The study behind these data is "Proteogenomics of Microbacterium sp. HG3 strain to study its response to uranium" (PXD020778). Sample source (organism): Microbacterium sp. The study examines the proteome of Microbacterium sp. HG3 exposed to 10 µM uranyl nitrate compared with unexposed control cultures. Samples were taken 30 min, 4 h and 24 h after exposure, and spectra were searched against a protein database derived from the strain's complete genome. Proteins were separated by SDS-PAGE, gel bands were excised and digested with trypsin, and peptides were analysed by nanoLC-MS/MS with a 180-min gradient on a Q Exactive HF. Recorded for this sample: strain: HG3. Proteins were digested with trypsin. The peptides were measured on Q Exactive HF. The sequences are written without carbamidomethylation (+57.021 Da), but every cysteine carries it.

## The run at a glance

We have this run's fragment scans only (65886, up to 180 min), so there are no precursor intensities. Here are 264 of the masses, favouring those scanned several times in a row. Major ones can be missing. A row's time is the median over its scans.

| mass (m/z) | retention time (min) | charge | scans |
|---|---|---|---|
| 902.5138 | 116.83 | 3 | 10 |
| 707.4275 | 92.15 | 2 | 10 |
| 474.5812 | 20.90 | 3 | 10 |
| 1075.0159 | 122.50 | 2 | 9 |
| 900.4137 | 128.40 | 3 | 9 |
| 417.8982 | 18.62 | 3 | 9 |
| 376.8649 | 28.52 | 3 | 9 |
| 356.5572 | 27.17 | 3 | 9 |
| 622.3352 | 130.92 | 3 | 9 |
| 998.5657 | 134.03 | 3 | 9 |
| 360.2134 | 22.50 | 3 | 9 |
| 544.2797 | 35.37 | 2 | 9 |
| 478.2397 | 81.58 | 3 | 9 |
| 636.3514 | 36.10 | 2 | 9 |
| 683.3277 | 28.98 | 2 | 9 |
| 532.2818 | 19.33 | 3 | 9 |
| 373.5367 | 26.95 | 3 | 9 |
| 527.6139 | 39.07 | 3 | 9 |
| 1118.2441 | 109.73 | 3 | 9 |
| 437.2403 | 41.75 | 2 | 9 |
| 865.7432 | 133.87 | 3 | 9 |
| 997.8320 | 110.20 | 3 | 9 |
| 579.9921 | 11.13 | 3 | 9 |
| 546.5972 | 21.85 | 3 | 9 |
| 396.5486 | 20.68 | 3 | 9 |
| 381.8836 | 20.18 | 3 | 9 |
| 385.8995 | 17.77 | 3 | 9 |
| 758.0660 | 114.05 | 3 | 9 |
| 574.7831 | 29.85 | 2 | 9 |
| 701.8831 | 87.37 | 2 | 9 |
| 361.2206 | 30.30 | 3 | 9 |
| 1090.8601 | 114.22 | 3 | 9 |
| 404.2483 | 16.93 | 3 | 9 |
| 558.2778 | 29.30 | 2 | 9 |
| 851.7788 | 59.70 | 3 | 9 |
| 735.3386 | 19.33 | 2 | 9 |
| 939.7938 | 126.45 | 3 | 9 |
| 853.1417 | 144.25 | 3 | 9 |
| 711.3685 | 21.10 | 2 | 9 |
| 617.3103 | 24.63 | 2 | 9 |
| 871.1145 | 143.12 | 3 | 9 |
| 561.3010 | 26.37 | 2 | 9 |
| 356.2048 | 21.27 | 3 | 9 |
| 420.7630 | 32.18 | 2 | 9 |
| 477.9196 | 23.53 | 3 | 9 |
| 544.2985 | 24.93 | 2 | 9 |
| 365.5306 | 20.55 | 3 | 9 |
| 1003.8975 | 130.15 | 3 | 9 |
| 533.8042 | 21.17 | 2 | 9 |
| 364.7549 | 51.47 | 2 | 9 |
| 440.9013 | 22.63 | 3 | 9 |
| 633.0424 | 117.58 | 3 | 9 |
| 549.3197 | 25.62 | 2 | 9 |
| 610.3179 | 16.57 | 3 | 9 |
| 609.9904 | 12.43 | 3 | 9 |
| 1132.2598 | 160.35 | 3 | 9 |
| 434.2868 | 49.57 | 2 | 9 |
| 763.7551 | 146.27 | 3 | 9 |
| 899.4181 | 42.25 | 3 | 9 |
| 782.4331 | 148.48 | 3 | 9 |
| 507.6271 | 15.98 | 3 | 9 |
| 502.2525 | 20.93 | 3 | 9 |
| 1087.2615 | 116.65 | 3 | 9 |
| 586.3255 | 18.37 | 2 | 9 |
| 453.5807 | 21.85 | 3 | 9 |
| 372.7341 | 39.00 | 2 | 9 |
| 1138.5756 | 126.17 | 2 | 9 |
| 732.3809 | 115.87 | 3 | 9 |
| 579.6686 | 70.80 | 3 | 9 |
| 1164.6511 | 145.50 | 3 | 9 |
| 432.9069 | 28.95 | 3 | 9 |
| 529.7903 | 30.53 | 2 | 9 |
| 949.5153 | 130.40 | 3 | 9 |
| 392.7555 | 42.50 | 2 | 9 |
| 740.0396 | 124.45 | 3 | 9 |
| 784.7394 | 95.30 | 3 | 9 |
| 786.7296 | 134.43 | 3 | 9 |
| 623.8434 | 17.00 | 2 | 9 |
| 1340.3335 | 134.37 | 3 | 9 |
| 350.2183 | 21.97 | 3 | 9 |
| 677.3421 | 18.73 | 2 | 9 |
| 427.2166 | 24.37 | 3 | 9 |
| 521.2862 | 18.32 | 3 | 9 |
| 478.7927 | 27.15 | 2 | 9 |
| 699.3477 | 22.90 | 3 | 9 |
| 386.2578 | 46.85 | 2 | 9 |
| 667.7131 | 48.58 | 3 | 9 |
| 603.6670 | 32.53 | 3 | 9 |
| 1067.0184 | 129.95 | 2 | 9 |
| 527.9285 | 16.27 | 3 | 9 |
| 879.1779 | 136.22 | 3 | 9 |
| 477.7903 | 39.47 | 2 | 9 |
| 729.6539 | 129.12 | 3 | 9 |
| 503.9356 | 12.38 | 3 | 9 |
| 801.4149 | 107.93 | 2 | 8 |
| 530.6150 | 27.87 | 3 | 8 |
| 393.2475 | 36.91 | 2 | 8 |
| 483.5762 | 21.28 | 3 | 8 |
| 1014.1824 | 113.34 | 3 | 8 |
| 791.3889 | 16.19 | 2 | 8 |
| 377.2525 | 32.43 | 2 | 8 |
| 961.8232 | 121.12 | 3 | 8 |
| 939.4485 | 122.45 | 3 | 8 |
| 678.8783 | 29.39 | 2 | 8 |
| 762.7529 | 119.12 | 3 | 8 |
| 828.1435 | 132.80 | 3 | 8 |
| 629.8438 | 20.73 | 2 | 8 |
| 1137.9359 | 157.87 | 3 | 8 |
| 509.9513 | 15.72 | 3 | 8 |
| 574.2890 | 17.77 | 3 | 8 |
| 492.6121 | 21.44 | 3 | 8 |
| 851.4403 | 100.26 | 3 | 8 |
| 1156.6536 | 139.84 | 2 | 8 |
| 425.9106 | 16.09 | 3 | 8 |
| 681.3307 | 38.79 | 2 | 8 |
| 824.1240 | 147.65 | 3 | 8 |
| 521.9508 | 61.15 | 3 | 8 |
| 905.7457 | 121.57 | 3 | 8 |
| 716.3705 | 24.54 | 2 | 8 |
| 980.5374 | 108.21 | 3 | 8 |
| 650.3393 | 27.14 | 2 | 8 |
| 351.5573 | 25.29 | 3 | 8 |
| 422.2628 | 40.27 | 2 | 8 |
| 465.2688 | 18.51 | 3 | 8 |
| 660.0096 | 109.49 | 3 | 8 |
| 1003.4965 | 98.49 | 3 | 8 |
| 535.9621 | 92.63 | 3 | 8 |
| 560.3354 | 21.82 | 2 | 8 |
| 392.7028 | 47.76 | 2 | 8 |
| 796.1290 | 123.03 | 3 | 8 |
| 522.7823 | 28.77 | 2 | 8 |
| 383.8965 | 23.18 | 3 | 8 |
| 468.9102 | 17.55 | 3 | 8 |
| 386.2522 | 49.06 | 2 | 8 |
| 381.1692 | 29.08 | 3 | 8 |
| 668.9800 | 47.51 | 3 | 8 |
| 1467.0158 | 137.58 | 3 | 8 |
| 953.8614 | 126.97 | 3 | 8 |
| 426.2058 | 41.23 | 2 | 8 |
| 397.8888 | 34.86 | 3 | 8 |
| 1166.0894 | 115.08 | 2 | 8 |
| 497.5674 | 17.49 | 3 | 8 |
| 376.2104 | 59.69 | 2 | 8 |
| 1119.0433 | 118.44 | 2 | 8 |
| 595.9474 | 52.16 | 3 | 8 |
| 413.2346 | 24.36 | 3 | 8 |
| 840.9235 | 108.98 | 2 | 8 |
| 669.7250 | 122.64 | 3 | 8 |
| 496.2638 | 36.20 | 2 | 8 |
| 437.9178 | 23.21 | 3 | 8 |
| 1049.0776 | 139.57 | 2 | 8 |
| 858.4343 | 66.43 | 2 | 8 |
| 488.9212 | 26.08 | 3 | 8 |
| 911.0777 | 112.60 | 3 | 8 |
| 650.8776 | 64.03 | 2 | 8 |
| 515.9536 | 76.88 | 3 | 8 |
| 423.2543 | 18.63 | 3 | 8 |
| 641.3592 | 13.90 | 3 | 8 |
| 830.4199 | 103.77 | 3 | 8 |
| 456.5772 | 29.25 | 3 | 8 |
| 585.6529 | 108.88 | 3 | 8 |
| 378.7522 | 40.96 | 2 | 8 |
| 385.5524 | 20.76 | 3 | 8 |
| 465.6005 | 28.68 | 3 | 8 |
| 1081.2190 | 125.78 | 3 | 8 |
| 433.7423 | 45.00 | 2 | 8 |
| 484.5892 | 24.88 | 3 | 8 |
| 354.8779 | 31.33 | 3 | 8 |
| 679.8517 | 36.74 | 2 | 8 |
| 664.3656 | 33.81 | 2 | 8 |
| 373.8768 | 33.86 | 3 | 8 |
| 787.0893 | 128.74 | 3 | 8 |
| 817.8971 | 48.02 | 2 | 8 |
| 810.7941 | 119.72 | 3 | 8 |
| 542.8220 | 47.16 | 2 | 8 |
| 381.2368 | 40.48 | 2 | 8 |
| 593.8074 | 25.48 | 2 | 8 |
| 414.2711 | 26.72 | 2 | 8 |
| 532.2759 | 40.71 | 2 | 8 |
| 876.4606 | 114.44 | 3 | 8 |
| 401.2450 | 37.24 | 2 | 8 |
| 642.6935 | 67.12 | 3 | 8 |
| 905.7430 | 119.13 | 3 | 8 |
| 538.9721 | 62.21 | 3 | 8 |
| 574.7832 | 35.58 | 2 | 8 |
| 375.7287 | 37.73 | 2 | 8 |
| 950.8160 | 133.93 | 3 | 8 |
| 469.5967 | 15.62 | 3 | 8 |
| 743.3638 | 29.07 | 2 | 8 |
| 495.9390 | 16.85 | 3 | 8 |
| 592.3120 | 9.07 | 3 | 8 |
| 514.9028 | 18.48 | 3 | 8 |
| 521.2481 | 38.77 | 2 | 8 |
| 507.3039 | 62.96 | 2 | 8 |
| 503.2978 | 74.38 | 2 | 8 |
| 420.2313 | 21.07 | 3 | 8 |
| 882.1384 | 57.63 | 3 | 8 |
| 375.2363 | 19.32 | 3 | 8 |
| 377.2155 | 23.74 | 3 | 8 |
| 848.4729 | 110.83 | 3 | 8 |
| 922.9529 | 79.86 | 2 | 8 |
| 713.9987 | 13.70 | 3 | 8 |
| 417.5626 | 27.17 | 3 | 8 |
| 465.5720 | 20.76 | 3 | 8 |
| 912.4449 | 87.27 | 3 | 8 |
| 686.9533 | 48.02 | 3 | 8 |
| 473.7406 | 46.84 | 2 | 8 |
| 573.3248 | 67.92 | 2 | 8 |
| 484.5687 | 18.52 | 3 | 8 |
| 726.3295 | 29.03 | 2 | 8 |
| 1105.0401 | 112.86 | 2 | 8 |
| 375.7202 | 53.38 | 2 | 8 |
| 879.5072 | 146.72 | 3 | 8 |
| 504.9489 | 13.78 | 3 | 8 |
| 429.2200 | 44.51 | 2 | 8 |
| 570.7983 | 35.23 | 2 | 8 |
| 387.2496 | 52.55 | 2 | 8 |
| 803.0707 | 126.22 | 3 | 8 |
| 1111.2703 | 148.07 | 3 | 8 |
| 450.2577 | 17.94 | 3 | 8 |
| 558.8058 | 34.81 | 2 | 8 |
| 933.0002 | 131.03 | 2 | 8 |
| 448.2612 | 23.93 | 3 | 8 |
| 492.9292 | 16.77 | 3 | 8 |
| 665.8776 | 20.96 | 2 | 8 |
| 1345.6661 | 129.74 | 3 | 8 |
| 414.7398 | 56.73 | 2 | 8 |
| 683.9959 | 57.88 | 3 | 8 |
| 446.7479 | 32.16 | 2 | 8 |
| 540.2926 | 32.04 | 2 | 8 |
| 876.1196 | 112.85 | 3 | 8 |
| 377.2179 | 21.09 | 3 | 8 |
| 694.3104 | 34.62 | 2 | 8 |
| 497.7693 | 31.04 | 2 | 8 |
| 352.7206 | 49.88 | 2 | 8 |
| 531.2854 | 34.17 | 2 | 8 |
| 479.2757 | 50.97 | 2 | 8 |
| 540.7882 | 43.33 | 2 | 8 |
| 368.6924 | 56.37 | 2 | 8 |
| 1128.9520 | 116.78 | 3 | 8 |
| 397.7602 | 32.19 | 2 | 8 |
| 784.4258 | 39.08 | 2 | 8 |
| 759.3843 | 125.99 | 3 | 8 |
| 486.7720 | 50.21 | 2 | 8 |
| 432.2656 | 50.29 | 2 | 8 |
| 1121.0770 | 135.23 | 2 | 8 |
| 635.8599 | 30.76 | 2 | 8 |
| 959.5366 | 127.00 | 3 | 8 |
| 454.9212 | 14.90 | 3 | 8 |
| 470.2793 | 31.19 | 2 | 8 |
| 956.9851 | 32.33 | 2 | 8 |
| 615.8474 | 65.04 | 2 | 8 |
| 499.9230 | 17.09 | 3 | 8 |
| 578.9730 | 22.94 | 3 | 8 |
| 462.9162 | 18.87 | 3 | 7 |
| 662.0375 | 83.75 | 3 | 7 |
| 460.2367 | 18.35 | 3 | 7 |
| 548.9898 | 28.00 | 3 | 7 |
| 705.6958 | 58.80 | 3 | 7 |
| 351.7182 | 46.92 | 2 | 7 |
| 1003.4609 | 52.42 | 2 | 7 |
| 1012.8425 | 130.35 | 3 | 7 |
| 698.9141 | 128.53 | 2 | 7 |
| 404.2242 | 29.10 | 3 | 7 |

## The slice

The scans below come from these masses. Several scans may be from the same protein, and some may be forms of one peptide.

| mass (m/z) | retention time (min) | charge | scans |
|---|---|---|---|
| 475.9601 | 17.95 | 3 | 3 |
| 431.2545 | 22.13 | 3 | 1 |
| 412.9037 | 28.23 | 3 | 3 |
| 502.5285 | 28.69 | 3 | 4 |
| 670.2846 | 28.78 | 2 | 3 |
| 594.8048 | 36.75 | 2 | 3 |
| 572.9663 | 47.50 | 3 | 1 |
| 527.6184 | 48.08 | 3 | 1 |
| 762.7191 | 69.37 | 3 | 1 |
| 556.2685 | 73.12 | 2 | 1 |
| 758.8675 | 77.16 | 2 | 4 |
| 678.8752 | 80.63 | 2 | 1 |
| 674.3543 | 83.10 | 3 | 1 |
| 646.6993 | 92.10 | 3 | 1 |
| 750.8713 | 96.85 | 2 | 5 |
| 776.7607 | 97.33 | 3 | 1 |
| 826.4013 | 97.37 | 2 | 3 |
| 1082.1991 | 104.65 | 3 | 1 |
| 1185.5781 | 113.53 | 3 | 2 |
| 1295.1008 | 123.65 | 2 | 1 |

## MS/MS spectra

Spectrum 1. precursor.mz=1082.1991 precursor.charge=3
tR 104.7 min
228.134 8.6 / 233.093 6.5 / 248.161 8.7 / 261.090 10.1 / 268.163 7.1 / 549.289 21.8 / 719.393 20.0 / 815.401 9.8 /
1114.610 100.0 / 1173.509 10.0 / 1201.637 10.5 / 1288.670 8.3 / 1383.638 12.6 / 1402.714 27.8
Candidate: VAGVDMLEGEDGPLVMEVNSSPGLQGIETATK via the M+1 peak
Est. probability: 90%
Peaks accounted for: 228.134 b3, 233.093 int. ME-CO, 248.161 y2, 261.090 int. ME, 268.163 int. GPL, 549.289 y5, 719.393 y7, 815.401 b8, 1114.610 y11, 1173.509 b12, 1201.637 y12, 1288.670 y13, 1383.638 b14, 1402.714 y14

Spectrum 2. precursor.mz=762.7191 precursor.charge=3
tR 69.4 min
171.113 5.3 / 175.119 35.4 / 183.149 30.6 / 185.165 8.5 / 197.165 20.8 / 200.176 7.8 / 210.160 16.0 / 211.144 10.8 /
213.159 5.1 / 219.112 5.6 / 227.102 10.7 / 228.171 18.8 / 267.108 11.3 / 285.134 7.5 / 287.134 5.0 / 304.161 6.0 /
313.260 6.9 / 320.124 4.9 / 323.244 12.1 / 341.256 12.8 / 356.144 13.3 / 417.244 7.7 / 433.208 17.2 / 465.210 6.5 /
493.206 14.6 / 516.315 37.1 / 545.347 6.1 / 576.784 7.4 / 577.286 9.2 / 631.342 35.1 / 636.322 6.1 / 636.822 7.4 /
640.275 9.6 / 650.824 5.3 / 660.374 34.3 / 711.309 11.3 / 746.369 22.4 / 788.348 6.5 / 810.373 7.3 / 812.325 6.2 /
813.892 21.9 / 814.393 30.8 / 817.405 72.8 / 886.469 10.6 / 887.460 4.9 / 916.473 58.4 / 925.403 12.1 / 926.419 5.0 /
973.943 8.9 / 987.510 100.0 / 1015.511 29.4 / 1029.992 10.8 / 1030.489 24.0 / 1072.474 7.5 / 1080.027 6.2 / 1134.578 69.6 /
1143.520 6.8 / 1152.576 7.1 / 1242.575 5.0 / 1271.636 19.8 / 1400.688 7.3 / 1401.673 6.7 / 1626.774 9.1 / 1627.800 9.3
Candidate: KVLGFDPEEHFAVADDVIER
Est. probability: 99%
Peaks accounted for: 171.113 int. LG, 175.119 y1, 185.165 int. VL-CO, 200.176 a2, 210.160 b2-H2O, 211.144 b2-NH3, 213.159 int. VL, 219.112 int. FA, 227.102 int. PE, 228.171 b2, 267.108 int. EH, 285.134 int. HF, 287.134 y2-NH3, 304.161 y2, 313.260 a3, 320.124 int. GFD, 323.244 b3-H2O, 341.256 b3, 356.144 int. PEE, 417.244 y3, 433.208 int. LGFD, 493.206 int. PEEH, 516.315 y4, 545.347 b5, 576.784 b10 2+, 577.286 b10 2+ isotope, 631.342 y5, 636.322 y11 2+, 636.822 y11 2+ isotope, 640.275 int. PEEHF, 660.374 b6, 711.309 int. PEEHFA, 746.369 y6, 813.892 y14 2+, 814.393 y14 2+ isotope, 817.405 y7, 886.469 b8, 916.473 y8, 987.510 y9, 1015.511 b9, 1029.992 y18 2+, 1030.489 y18 2+ isotope, 1134.578 y10, 1152.576 b10, 1271.636 y11, 1400.688 y12, 1626.774 y14

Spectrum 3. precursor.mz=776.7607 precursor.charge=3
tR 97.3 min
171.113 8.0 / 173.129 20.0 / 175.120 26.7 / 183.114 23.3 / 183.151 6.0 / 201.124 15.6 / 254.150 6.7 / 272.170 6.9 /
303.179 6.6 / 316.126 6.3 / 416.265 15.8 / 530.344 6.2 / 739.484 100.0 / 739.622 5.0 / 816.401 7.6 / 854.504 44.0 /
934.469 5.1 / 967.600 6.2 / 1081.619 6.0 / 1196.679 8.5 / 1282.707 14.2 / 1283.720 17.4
Candidate: VTATGTTMAVLSGGNIDPLLLQR
Est. probability: 90%
Peaks accounted for: 171.113 int. AV, 173.129 a2, 175.120 y1, 183.114 b2-H2O, 201.124 b2, 254.150 b3-H2O, 303.179 y2, 316.126 int. SGGN, 416.265 y3, 739.484 y6, 816.401 b9-H2O, 854.504 y7, 967.600 y8, 1081.619 y9, 1282.707 y12, 1283.720 y12 isotope

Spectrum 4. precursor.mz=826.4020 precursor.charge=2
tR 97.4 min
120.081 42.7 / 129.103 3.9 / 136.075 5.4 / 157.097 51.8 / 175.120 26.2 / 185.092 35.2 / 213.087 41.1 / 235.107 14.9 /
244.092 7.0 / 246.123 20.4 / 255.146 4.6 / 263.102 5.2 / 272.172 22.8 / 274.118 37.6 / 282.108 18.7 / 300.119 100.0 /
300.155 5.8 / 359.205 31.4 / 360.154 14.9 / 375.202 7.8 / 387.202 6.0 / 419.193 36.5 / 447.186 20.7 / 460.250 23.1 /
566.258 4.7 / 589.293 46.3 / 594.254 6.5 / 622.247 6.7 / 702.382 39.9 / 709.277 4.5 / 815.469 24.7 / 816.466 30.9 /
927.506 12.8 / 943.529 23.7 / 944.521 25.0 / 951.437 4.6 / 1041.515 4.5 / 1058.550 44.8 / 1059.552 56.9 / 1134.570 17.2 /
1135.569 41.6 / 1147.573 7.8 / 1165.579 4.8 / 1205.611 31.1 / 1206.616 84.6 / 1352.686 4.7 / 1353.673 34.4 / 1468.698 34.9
Candidate: SPDFFDQLIETSPR
Est. probability: 99%
Peaks accounted for: 120.081 imm(F), 157.097 a2, 175.120 y1, 185.092 b2, 213.087 int. PD, 235.107 int. DF-CO, 244.092 int. DQ, 255.146 y2-NH3, 263.102 int. DF, 272.172 y2, 282.108 b3-H2O, 300.119 b3, 359.205 y3, 360.154 int. PDF, 419.193 a4, 447.186 b4, 460.250 y4, 566.258 a5, 589.293 y5, 594.254 b5, 622.247 int. PDFFD, 702.382 y6, 709.277 b6, 815.469 y7, 943.529 y8, 1041.515 y9-NH3, 1058.550 y9, 1059.552 y9 isotope, 1205.611 y10, 1352.686 y11

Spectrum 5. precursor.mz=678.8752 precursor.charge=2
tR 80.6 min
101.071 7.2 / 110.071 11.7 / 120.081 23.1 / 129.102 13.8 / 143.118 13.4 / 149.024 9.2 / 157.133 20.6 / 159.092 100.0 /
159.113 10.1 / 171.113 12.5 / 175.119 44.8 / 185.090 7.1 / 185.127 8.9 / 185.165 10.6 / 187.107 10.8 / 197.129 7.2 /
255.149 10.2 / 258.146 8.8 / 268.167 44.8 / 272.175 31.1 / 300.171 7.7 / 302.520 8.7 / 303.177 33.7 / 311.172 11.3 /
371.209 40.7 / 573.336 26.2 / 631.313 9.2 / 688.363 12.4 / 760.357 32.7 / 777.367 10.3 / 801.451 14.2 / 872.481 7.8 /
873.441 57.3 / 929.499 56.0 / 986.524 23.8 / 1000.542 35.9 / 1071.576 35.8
Candidate: VSVAAGALDGLLDR
Est. probability: 99%
Peaks accounted for: 159.113 a2, 175.119 y1, 187.107 b2, 258.146 int. SVA, 268.167 b3-H2O, 573.336 y5, 688.363 y6, 801.451 y7, 872.481 y8, 929.499 y9, 1000.542 y10, 1071.576 y11
Probably mixed in: IAWILENVDGAR, charge 2, m/z 678.87; its peaks: 185.127 b2, 303.177 y3, 371.209 b3, 631.313 y6, 760.357 y7, 873.441 y8, 986.524 y9

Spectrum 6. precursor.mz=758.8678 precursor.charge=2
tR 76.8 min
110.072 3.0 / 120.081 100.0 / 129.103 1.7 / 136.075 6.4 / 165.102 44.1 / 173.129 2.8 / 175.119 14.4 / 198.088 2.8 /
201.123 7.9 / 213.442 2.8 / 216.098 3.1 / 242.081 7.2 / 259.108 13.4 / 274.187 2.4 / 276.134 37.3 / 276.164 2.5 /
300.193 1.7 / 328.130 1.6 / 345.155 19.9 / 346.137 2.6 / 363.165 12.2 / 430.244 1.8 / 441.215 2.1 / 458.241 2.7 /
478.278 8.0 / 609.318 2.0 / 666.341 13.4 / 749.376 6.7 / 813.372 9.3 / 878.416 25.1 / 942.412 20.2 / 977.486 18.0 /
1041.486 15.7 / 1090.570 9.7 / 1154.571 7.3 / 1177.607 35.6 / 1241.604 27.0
Candidate: FQSLVEM[+15.9949]GMGFVR
Est. probability: 99%
Peaks accounted for: 120.081 imm(F), 173.129 int. SL-CO, 175.119 y1, 198.088 int. QS-H2O, 201.123 int. SL, 216.098 int. QS, 259.108 b2-NH3, 274.187 y2, 276.134 b2, 300.193 int. SLV, 345.155 b3-H2O, 346.137 b3-NH3, 363.165 b3, 458.241 b4-H2O, 478.278 y4, 609.318 y5, 666.341 y6, 749.376 y7-CH4SO, 813.372 y7, 878.416 y8-CH4SO, 942.412 y8, 977.486 y9-CH4SO, 1041.486 y9, 1090.570 y10-CH4SO, 1154.571 y10, 1177.607 y11-CH4SO, 1241.604 y11

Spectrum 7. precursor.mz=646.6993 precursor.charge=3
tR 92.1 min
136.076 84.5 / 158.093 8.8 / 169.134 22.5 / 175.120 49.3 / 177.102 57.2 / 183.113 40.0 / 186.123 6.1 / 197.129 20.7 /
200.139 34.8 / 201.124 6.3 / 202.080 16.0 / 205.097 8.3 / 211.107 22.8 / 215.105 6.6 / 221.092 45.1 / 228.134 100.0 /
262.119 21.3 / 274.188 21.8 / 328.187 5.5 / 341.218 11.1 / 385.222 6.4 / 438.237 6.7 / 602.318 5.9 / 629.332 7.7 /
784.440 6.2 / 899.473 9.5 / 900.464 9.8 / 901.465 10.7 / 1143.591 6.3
Candidate: LNLNLLGEAVLGEAEARR
Est. probability: 60%
Peaks accounted for: 158.093 y1-NH3, 175.120 y1, 200.139 a2, 211.107 b2-NH3, 228.134 b2, 341.218 b3, 438.237 b4-NH3, 629.332 y12 2+

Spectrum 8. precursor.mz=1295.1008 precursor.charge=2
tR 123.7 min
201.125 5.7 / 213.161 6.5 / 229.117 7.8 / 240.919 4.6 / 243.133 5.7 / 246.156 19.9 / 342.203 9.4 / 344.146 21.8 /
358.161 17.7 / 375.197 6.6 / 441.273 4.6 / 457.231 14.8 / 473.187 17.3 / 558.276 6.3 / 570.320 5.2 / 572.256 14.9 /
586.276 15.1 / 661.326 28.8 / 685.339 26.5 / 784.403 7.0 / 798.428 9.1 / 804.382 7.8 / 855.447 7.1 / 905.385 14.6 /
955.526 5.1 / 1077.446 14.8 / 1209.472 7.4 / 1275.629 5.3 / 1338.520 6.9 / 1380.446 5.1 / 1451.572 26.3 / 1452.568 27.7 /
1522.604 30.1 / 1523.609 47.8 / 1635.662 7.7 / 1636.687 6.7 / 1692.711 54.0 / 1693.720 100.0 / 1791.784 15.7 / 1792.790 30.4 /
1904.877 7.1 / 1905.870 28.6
Candidate: LDDLEVLVGLANEMGDEDSAQEAR
Est. probability: 99%
Peaks accounted for: 201.125 a2, 213.161 int. VL, 229.117 b2, 243.133 int. LE, 246.156 y2, 342.203 int. LEV, 344.146 b3, 358.161 int. DLE, 375.197 y3, 441.273 int. EVLV, 457.231 b4, 473.187 int. DDLE, 558.276 a5, 586.276 b5, 661.326 y6, 685.339 b6, 798.428 b7, 905.385 y8, 1077.446 y10, 1451.572 y13, 1452.568 y13 isotope, 1522.604 y14, 1523.609 y14 isotope, 1692.711 y16, 1693.720 y16 isotope, 1791.784 y17, 1792.790 y17 isotope, 1904.877 y18

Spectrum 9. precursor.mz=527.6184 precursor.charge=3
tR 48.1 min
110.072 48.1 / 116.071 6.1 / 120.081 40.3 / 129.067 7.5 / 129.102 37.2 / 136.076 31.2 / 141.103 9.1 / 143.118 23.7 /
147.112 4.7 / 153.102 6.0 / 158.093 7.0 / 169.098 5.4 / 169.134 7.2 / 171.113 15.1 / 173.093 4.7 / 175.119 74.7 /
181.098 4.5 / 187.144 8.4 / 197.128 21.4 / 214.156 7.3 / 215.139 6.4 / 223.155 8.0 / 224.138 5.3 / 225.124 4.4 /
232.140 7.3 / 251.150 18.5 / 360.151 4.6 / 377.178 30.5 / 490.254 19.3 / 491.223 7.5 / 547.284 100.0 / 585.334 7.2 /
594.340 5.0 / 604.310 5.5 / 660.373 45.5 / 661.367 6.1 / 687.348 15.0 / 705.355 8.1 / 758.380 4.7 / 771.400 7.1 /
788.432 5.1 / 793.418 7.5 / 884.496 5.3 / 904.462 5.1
Candidate: QLEHLTAQLGLSDR
Est. probability: 90%
Peaks accounted for: 110.072 imm(H), 143.118 int. LG-CO, 158.093 y1-NH3, 171.113 int. LG, 173.093 int. TA, 175.119 y1, 187.144 int. LT-CO, 197.128 int. LT-H2O, 214.156 a2, 215.139 int. LT, 223.155 int. HL-CO, 224.138 b2-H2O, 225.124 b2-NH3, 251.150 int. HL, 360.151 y3-NH3, 377.178 y3, 490.254 y4, 491.223 b4-NH3, 547.284 y5, 604.310 b5-NH3, 660.373 y6, 705.355 b6-NH3, 771.400 y7-NH3, 788.432 y7, 793.418 b7, 904.462 b8-NH3

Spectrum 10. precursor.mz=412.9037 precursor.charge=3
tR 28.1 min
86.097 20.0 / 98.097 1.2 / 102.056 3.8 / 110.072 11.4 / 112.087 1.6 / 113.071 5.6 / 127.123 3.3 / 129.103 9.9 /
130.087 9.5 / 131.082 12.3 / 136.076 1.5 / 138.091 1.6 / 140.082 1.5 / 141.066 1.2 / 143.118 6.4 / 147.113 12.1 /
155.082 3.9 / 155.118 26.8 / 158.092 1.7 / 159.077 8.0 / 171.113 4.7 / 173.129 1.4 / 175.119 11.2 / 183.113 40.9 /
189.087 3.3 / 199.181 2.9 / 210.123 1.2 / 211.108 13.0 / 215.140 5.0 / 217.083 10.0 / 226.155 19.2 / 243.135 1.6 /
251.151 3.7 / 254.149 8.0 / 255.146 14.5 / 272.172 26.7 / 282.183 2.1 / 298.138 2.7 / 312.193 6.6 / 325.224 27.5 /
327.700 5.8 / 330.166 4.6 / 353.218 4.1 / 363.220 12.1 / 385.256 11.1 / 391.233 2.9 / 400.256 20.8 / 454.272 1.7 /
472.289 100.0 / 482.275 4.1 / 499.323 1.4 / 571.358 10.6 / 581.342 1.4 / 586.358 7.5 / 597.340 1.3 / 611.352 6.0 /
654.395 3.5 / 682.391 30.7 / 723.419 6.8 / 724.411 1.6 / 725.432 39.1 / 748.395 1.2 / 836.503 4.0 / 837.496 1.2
Candidate: ASEILHSVPGVK
Est. probability: 99%
Peaks accounted for: 86.097 imm(L/I), 102.056 imm(E), 110.072 imm(H), 129.103 y1-H2O, 130.087 y1-NH3, 131.082 a2, 141.066 b2-H2O, 147.113 y1, 159.077 b2, 400.256 y4, 499.323 y5, 586.358 y6, 723.419 y7, 836.503 y8

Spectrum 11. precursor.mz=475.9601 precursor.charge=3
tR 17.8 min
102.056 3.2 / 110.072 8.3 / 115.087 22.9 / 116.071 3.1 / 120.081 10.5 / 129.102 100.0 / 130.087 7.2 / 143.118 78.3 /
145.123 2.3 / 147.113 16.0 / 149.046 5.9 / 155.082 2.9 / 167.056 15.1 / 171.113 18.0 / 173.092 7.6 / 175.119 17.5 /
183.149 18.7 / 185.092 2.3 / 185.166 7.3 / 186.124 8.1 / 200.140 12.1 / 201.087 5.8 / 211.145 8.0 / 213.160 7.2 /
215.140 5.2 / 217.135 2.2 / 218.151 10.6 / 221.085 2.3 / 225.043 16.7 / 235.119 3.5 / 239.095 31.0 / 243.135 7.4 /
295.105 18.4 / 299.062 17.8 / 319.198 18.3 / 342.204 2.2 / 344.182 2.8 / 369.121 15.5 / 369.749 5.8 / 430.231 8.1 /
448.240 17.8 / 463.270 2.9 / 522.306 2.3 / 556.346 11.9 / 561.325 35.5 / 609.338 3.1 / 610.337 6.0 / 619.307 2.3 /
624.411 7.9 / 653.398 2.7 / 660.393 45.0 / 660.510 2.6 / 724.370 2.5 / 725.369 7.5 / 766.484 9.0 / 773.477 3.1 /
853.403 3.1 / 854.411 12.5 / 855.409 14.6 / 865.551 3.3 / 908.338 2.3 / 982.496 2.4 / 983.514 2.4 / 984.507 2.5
Candidate: GKKIEPIVLETAK
Est. probability: 99%
Peaks accounted for: 102.056 imm(E), 129.102 y1-H2O, 130.087 y1-NH3, 147.113 y1, 186.124 b2, 200.140 y2-H2O, 218.151 y2, 319.198 y3, 342.204 int. VLE, 344.182 int. LET, 430.231 y4-H2O, 448.240 y4, 556.346 b5, 561.325 y5, 653.398 b6, 660.393 y6, 766.484 b7, 773.477 y7, 865.551 b8

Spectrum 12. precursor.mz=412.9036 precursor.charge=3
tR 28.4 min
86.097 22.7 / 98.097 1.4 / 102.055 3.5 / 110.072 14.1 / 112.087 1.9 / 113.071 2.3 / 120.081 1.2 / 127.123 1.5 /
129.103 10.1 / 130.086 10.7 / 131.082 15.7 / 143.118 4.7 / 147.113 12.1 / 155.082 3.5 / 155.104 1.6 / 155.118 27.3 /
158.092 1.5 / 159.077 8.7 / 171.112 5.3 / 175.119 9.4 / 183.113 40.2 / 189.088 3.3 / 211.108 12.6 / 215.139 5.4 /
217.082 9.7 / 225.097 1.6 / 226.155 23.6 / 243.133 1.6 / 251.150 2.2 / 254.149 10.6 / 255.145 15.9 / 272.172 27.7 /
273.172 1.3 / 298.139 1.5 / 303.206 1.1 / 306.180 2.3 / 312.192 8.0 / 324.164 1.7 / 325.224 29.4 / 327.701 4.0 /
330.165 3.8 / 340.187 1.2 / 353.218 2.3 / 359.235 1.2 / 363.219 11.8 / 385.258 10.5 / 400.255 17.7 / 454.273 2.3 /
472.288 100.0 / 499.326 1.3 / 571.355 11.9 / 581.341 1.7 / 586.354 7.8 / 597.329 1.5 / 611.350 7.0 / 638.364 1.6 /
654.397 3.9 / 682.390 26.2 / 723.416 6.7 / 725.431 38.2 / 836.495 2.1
Same precursor as scan 10 and at about the same time. The peaks in common include scan 10's b2, y1, y4, y5, y6, y7 and y8.
Candidate: ASEILHSVPGVK
Est. probability: 98%
Peaks accounted for: 86.097 imm(L/I), 102.055 imm(E), 110.072 imm(H), 129.103 y1-H2O, 130.086 y1-NH3, 131.082 a2, 147.113 y1, 159.077 b2, 303.206 y3, 400.255 y4, 499.326 y5, 586.354 y6, 723.416 y7, 836.495 y8

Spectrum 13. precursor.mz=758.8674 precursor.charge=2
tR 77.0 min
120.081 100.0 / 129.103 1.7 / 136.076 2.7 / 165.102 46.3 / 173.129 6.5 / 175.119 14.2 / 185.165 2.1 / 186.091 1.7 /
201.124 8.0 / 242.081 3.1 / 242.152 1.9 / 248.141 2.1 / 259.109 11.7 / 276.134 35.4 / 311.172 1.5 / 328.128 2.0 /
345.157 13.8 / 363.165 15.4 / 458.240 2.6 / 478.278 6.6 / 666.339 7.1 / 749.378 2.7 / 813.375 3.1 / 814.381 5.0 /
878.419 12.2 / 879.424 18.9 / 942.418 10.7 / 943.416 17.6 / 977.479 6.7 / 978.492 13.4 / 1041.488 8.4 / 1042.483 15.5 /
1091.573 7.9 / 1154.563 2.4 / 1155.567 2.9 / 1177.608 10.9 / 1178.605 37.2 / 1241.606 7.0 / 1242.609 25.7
Same precursor as scan 6 and at about the same time. The peaks in common include that scan's y1, y4, y6, y7, y8, y9, y10 and y11.
Candidate: FQSLVEM[+15.9949]GMGFVR
Est. probability: 99%
Peaks accounted for: 120.081 imm(F), 173.129 int. SL-CO, 175.119 y1, 201.124 int. SL, 248.141 a2, 259.109 b2-NH3, 276.134 b2, 345.157 b3-H2O, 363.165 b3, 458.240 b4-H2O, 478.278 y4, 666.339 y6, 749.378 y7-CH4SO, 813.375 y7, 878.419 y8-CH4SO, 942.418 y8, 1041.488 y9, 1154.563 y10, 1155.567 y10 isotope, 1177.608 y11-CH4SO, 1241.606 y11

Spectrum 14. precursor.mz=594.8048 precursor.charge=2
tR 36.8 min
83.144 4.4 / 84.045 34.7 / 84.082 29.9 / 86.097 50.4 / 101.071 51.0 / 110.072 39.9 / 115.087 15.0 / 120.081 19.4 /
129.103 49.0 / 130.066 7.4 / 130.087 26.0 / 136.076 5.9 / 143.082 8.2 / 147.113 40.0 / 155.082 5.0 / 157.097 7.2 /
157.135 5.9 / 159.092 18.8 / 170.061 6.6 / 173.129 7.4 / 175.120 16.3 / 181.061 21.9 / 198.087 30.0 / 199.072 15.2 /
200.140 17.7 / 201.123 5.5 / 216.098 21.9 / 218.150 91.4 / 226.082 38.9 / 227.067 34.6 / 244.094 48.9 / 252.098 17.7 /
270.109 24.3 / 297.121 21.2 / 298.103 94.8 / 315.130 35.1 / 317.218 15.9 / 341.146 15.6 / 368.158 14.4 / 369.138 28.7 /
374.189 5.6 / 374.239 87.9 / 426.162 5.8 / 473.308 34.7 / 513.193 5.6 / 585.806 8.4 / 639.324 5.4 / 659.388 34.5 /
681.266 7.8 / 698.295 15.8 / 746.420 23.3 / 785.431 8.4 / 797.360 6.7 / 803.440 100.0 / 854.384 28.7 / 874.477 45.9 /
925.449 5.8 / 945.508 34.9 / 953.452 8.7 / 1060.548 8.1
Candidate: QDAAGSWVGVAK
Est. probability: 99%
Peaks accounted for: 84.045 imm(Q-NH3), 84.082 imm(K-NH3), 101.071 a1, 115.087 int. AA-CO, 129.103 y1-H2O, 130.087 y1-NH3, 143.082 int. AA, 147.113 y1, 157.097 int. VG, 159.092 imm(W), 200.140 y2-H2O, 201.123 y2-NH3, 216.098 a2, 218.150 y2, 226.082 b2-H2O, 227.067 b2-NH3, 244.094 b2, 297.121 b3-H2O, 298.103 b3-NH3, 315.130 b3, 317.218 y3, 368.158 b4-H2O, 369.138 b4-NH3, 374.239 y4, 426.162 b5-NH3, 473.308 y5, 513.193 b6-NH3, 659.388 y6, 698.295 b7-H2O, 746.420 y7, 785.431 y8-H2O, 797.360 b8-H2O, 803.440 y8, 854.384 b9-H2O, 874.477 y9, 945.508 y10, 953.452 b10-H2O, 1060.548 y11

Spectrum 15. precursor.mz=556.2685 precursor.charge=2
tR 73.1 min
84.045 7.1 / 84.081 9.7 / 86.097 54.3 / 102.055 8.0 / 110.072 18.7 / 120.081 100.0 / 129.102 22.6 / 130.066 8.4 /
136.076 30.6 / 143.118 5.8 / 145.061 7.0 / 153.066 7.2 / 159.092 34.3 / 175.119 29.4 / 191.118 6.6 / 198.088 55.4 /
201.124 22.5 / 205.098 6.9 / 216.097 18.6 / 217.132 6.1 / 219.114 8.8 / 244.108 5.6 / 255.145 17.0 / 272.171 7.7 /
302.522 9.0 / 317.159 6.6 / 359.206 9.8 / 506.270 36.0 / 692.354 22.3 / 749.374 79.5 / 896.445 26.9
Candidate: GSAFGWFSPR
Est. probability: 99%
Peaks accounted for: 120.081 imm(F), 145.061 b2, 159.092 imm(W), 175.119 y1, 191.118 int. AF-CO, 198.088 b3-H2O, 205.098 int. FG, 216.097 b3, 219.114 int. AF, 244.108 int. GW, 255.145 y2-NH3, 272.171 y2, 359.206 y3, 506.270 y4, 692.354 y5, 749.374 y6, 896.445 y7

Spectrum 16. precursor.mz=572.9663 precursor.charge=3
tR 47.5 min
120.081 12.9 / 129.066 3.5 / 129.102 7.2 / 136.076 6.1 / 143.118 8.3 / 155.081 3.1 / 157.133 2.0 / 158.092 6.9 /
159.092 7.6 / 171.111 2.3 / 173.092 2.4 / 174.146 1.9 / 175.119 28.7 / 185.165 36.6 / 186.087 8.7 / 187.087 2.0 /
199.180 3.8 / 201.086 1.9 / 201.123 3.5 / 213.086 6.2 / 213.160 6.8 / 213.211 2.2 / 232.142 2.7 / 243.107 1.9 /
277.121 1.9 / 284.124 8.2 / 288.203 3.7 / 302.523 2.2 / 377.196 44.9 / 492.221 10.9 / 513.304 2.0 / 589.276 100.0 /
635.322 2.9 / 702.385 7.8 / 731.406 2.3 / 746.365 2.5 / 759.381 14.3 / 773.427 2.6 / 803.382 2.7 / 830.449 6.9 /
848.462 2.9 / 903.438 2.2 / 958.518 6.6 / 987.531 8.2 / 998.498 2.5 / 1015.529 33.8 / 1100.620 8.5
Candidate: VIGRFEAGQGIPDAMR
Est. probability: 99%
Peaks accounted for: 120.081 imm(F), 129.066 int. AG, 143.118 int. IG-CO, 158.092 y1-NH3, 171.111 int. IG, 173.092 int. EA-CO, 175.119 y1, 185.165 a2, 186.087 int. GQ, 201.086 int. EA, 213.086 int. PD, 213.160 b2, 243.107 int. GQG, 284.124 int. PDA, 377.196 y3, 492.221 y4, 589.276 y5, 702.385 b6, 759.381 y7, 773.427 b7, 830.449 b8, 958.518 b9, 987.531 a10, 998.498 b10-NH3, 1015.529 b10

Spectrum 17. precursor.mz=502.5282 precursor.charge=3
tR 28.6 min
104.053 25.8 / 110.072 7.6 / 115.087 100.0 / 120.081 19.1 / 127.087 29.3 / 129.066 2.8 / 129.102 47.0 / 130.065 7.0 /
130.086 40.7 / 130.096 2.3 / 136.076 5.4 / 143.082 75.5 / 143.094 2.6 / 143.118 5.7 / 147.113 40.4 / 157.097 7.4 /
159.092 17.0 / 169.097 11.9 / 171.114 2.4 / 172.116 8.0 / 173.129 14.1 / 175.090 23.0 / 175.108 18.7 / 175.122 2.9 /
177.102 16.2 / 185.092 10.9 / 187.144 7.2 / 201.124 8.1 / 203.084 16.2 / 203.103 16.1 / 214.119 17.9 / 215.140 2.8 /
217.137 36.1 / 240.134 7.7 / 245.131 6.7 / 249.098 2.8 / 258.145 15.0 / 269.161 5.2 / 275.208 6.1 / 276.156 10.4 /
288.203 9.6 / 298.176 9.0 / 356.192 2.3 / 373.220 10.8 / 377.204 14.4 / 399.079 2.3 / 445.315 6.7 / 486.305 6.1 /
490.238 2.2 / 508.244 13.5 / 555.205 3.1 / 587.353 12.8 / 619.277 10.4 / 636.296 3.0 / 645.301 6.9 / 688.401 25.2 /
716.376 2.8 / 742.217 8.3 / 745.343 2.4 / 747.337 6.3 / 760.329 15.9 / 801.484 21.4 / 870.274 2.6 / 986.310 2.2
Candidate: unidentified

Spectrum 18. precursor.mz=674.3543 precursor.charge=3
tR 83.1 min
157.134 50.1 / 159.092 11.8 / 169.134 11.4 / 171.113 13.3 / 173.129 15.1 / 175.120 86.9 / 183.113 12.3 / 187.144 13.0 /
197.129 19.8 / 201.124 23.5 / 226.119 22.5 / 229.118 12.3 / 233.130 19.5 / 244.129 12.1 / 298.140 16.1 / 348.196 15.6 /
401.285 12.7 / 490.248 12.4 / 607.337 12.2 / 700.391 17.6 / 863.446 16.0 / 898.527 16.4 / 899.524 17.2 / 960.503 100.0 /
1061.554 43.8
Candidate: LGTM[+15.9949]IDLSITPYFHQLR
Est. probability: 90%
Peaks accounted for: 171.113 b2, 173.129 int. LS-CO, 175.120 y1, 183.113 int. LS-H2O, 201.124 int. LS, 229.118 int. ID, 700.391 y5, 863.446 y6, 960.503 b9, 1061.554 b10

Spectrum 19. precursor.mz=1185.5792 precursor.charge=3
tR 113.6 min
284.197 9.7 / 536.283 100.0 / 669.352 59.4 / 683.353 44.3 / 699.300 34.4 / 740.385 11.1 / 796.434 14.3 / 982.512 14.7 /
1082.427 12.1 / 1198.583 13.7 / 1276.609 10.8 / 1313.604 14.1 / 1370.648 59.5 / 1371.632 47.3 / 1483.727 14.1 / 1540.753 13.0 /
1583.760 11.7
Candidate: LAVYPSSHGQEACQVAAAMVLGDTDWLFPTYR via the M+1 peak
Est. probability: 85%
Peaks accounted for: 284.197 b3, 536.283 y4, 683.353 y5, 796.434 y6, 982.512 y7, 1198.583 y9, 1313.604 y10, 1370.648 y11, 1483.727 y12

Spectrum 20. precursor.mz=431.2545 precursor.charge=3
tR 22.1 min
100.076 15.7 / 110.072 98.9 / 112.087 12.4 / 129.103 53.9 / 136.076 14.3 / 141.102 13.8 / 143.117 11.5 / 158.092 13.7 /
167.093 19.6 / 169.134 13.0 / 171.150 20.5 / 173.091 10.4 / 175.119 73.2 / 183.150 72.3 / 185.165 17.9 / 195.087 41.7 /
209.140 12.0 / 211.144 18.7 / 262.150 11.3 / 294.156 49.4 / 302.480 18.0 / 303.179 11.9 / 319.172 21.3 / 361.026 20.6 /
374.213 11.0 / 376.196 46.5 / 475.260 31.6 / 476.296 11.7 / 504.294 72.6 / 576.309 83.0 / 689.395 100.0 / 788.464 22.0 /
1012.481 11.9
Candidate: PLVGHVLTTAQR
Est. probability: 99%
Peaks accounted for: 110.072 imm(H), 112.087 imm(R-NH3), 158.092 y1-NH3, 167.093 int. GH-CO, 173.091 int. TA, 175.119 y1, 183.150 a2, 195.087 int. GH, 211.144 b2, 294.156 int. VGH, 303.179 y2, 374.213 y3, 475.260 y4, 476.296 a5, 504.294 b5, 576.309 y5, 689.395 y6, 788.464 y7

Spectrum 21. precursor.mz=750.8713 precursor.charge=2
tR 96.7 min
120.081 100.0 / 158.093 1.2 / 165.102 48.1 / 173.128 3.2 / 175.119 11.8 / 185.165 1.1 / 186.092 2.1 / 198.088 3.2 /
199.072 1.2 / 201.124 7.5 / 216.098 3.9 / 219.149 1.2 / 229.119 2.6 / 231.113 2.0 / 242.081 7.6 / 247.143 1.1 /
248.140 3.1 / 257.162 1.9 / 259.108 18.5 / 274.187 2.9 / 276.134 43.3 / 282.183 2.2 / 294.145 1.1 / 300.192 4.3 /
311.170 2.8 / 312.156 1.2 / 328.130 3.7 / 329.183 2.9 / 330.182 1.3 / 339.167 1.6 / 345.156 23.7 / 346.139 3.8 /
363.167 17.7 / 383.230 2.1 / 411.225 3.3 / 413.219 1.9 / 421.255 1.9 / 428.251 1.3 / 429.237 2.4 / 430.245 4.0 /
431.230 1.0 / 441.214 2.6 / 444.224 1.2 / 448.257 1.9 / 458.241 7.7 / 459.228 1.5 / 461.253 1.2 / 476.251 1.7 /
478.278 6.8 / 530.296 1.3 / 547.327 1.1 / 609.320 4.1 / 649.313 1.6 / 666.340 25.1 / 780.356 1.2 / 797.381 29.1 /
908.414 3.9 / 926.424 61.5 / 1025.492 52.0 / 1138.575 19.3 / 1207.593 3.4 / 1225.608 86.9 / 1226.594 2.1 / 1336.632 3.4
Relative to scan 13, this peptide measures about 15.99 Da lighter. Shared peaks include that scan's b2, b3, y1, y4 and y6. Shifted by that mass: scan 13's y7 to 797.381, y8 to 926.424, y9 to 1025.492, y10 to 1138.575, y11 to 1225.608.
Candidate: FQSLVEMGMGFVR
Est. probability: 99%
Peaks accounted for: 120.081 imm(F), 158.093 y1-NH3, 173.128 int. SL-CO, 175.119 y1, 198.088 int. QS-H2O, 201.124 int. SL, 216.098 int. QS, 219.149 int. FV-CO, 229.119 int. VE, 247.143 int. FV, 248.140 a2, 257.162 y2-NH3, 259.108 b2-NH3, 274.187 y2, 276.134 b2, 282.183 int. SLV-H2O, 300.192 int. SLV, 311.170 int. QSL-H2O, 329.183 int. QSL, 345.156 b3-H2O, 346.139 b3-NH3, 363.167 b3, 421.255 y3, 428.251 int. QSLV, 429.237 int. SLVE, 448.257 a4, 458.241 b4-H2O, 459.228 b4-NH3, 461.253 y4-NH3, 476.251 b4, 478.278 y4, 609.320 y5, 649.313 y6-NH3, 666.340 y6, 780.356 y7-NH3, 797.381 y7, 908.414 y8-H2O, 926.424 y8, 1025.492 y9, 1138.575 y10, 1207.593 y11-H2O, 1225.608 y11, 1336.632 y12-NH3

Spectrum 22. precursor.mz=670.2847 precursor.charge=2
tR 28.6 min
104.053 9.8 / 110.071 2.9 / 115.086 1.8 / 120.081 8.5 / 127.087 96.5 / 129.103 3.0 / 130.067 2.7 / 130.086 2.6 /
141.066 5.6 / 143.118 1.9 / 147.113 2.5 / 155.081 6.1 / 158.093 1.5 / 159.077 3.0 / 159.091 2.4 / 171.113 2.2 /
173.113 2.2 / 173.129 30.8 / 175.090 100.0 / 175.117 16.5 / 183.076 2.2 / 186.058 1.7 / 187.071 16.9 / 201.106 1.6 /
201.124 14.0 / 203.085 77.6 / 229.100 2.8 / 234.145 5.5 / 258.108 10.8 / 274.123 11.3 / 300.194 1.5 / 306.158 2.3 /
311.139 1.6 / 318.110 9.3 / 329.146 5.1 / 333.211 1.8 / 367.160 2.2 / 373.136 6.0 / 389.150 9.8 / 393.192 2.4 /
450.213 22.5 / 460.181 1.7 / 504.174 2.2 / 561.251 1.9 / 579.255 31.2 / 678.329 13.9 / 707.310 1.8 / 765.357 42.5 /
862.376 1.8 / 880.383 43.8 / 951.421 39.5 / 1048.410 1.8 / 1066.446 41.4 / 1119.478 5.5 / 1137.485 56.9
Candidate: AMADADSVEGSMR
Est. probability: 99%
Peaks accounted for: 104.053 imm(M), 158.093 y1-NH3, 159.077 int. AD-CO, 175.090 a2, 175.117 y1, 187.071 int. AD, 203.085 b2, 258.108 int. ADA, 274.123 b3, 306.158 y2, 318.110 int. MAD, 373.136 int. ADAD, 389.150 b4, 393.192 y3, 450.213 y4, 460.181 b5, 579.255 y5, 678.329 y6, 765.357 y7, 862.376 y8-H2O, 880.383 y8, 951.421 y9, 1066.446 y10, 1119.478 y11-H2O, 1137.485 y11

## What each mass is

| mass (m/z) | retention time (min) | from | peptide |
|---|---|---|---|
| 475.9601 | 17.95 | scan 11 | GKKIEPIVLETAK |
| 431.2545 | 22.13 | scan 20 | PLVGHVLTTAQR |
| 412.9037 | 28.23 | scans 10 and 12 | ASEILHSVPGVK |
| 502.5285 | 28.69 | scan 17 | unassigned |
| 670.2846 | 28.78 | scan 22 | AMADADSVEGSMR |
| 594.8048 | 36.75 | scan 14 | QDAAGSWVGVAK |
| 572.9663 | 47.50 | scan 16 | VIGRFEAGQGIPDAMR |
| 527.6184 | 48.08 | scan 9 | QLEHLTAQLGLSDR |
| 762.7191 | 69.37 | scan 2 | KVLGFDPEEHFAVADDVIER |
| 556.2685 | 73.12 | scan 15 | GSAFGWFSPR |
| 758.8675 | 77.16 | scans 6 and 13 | FQSLVEM[+15.9949]GMGFVR |
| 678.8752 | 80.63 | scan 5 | VSVAAGALDGLLDR |
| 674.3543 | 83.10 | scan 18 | LGTM[+15.9949]IDLSITPYFHQLR |
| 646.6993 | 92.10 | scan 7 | LNLNLLGEAVLGEAEARR (uncertain) |
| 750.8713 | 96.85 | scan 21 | FQSLVEMGMGFVR |
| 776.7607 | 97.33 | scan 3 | VTATGTTMAVLSGGNIDPLLLQR |
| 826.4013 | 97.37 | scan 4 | SPDFFDQLIETSPR |
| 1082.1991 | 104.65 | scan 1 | VAGVDMLEGEDGPLVMEVNSSPGLQGIETATK via the M+1 peak |
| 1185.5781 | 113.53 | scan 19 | LAVYPSSHGQEACQVAAAMVLGDTDWLFPTYR via the M+1 peak |
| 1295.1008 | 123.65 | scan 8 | LDDLEVLVGLANEMGDEDSAQEAR |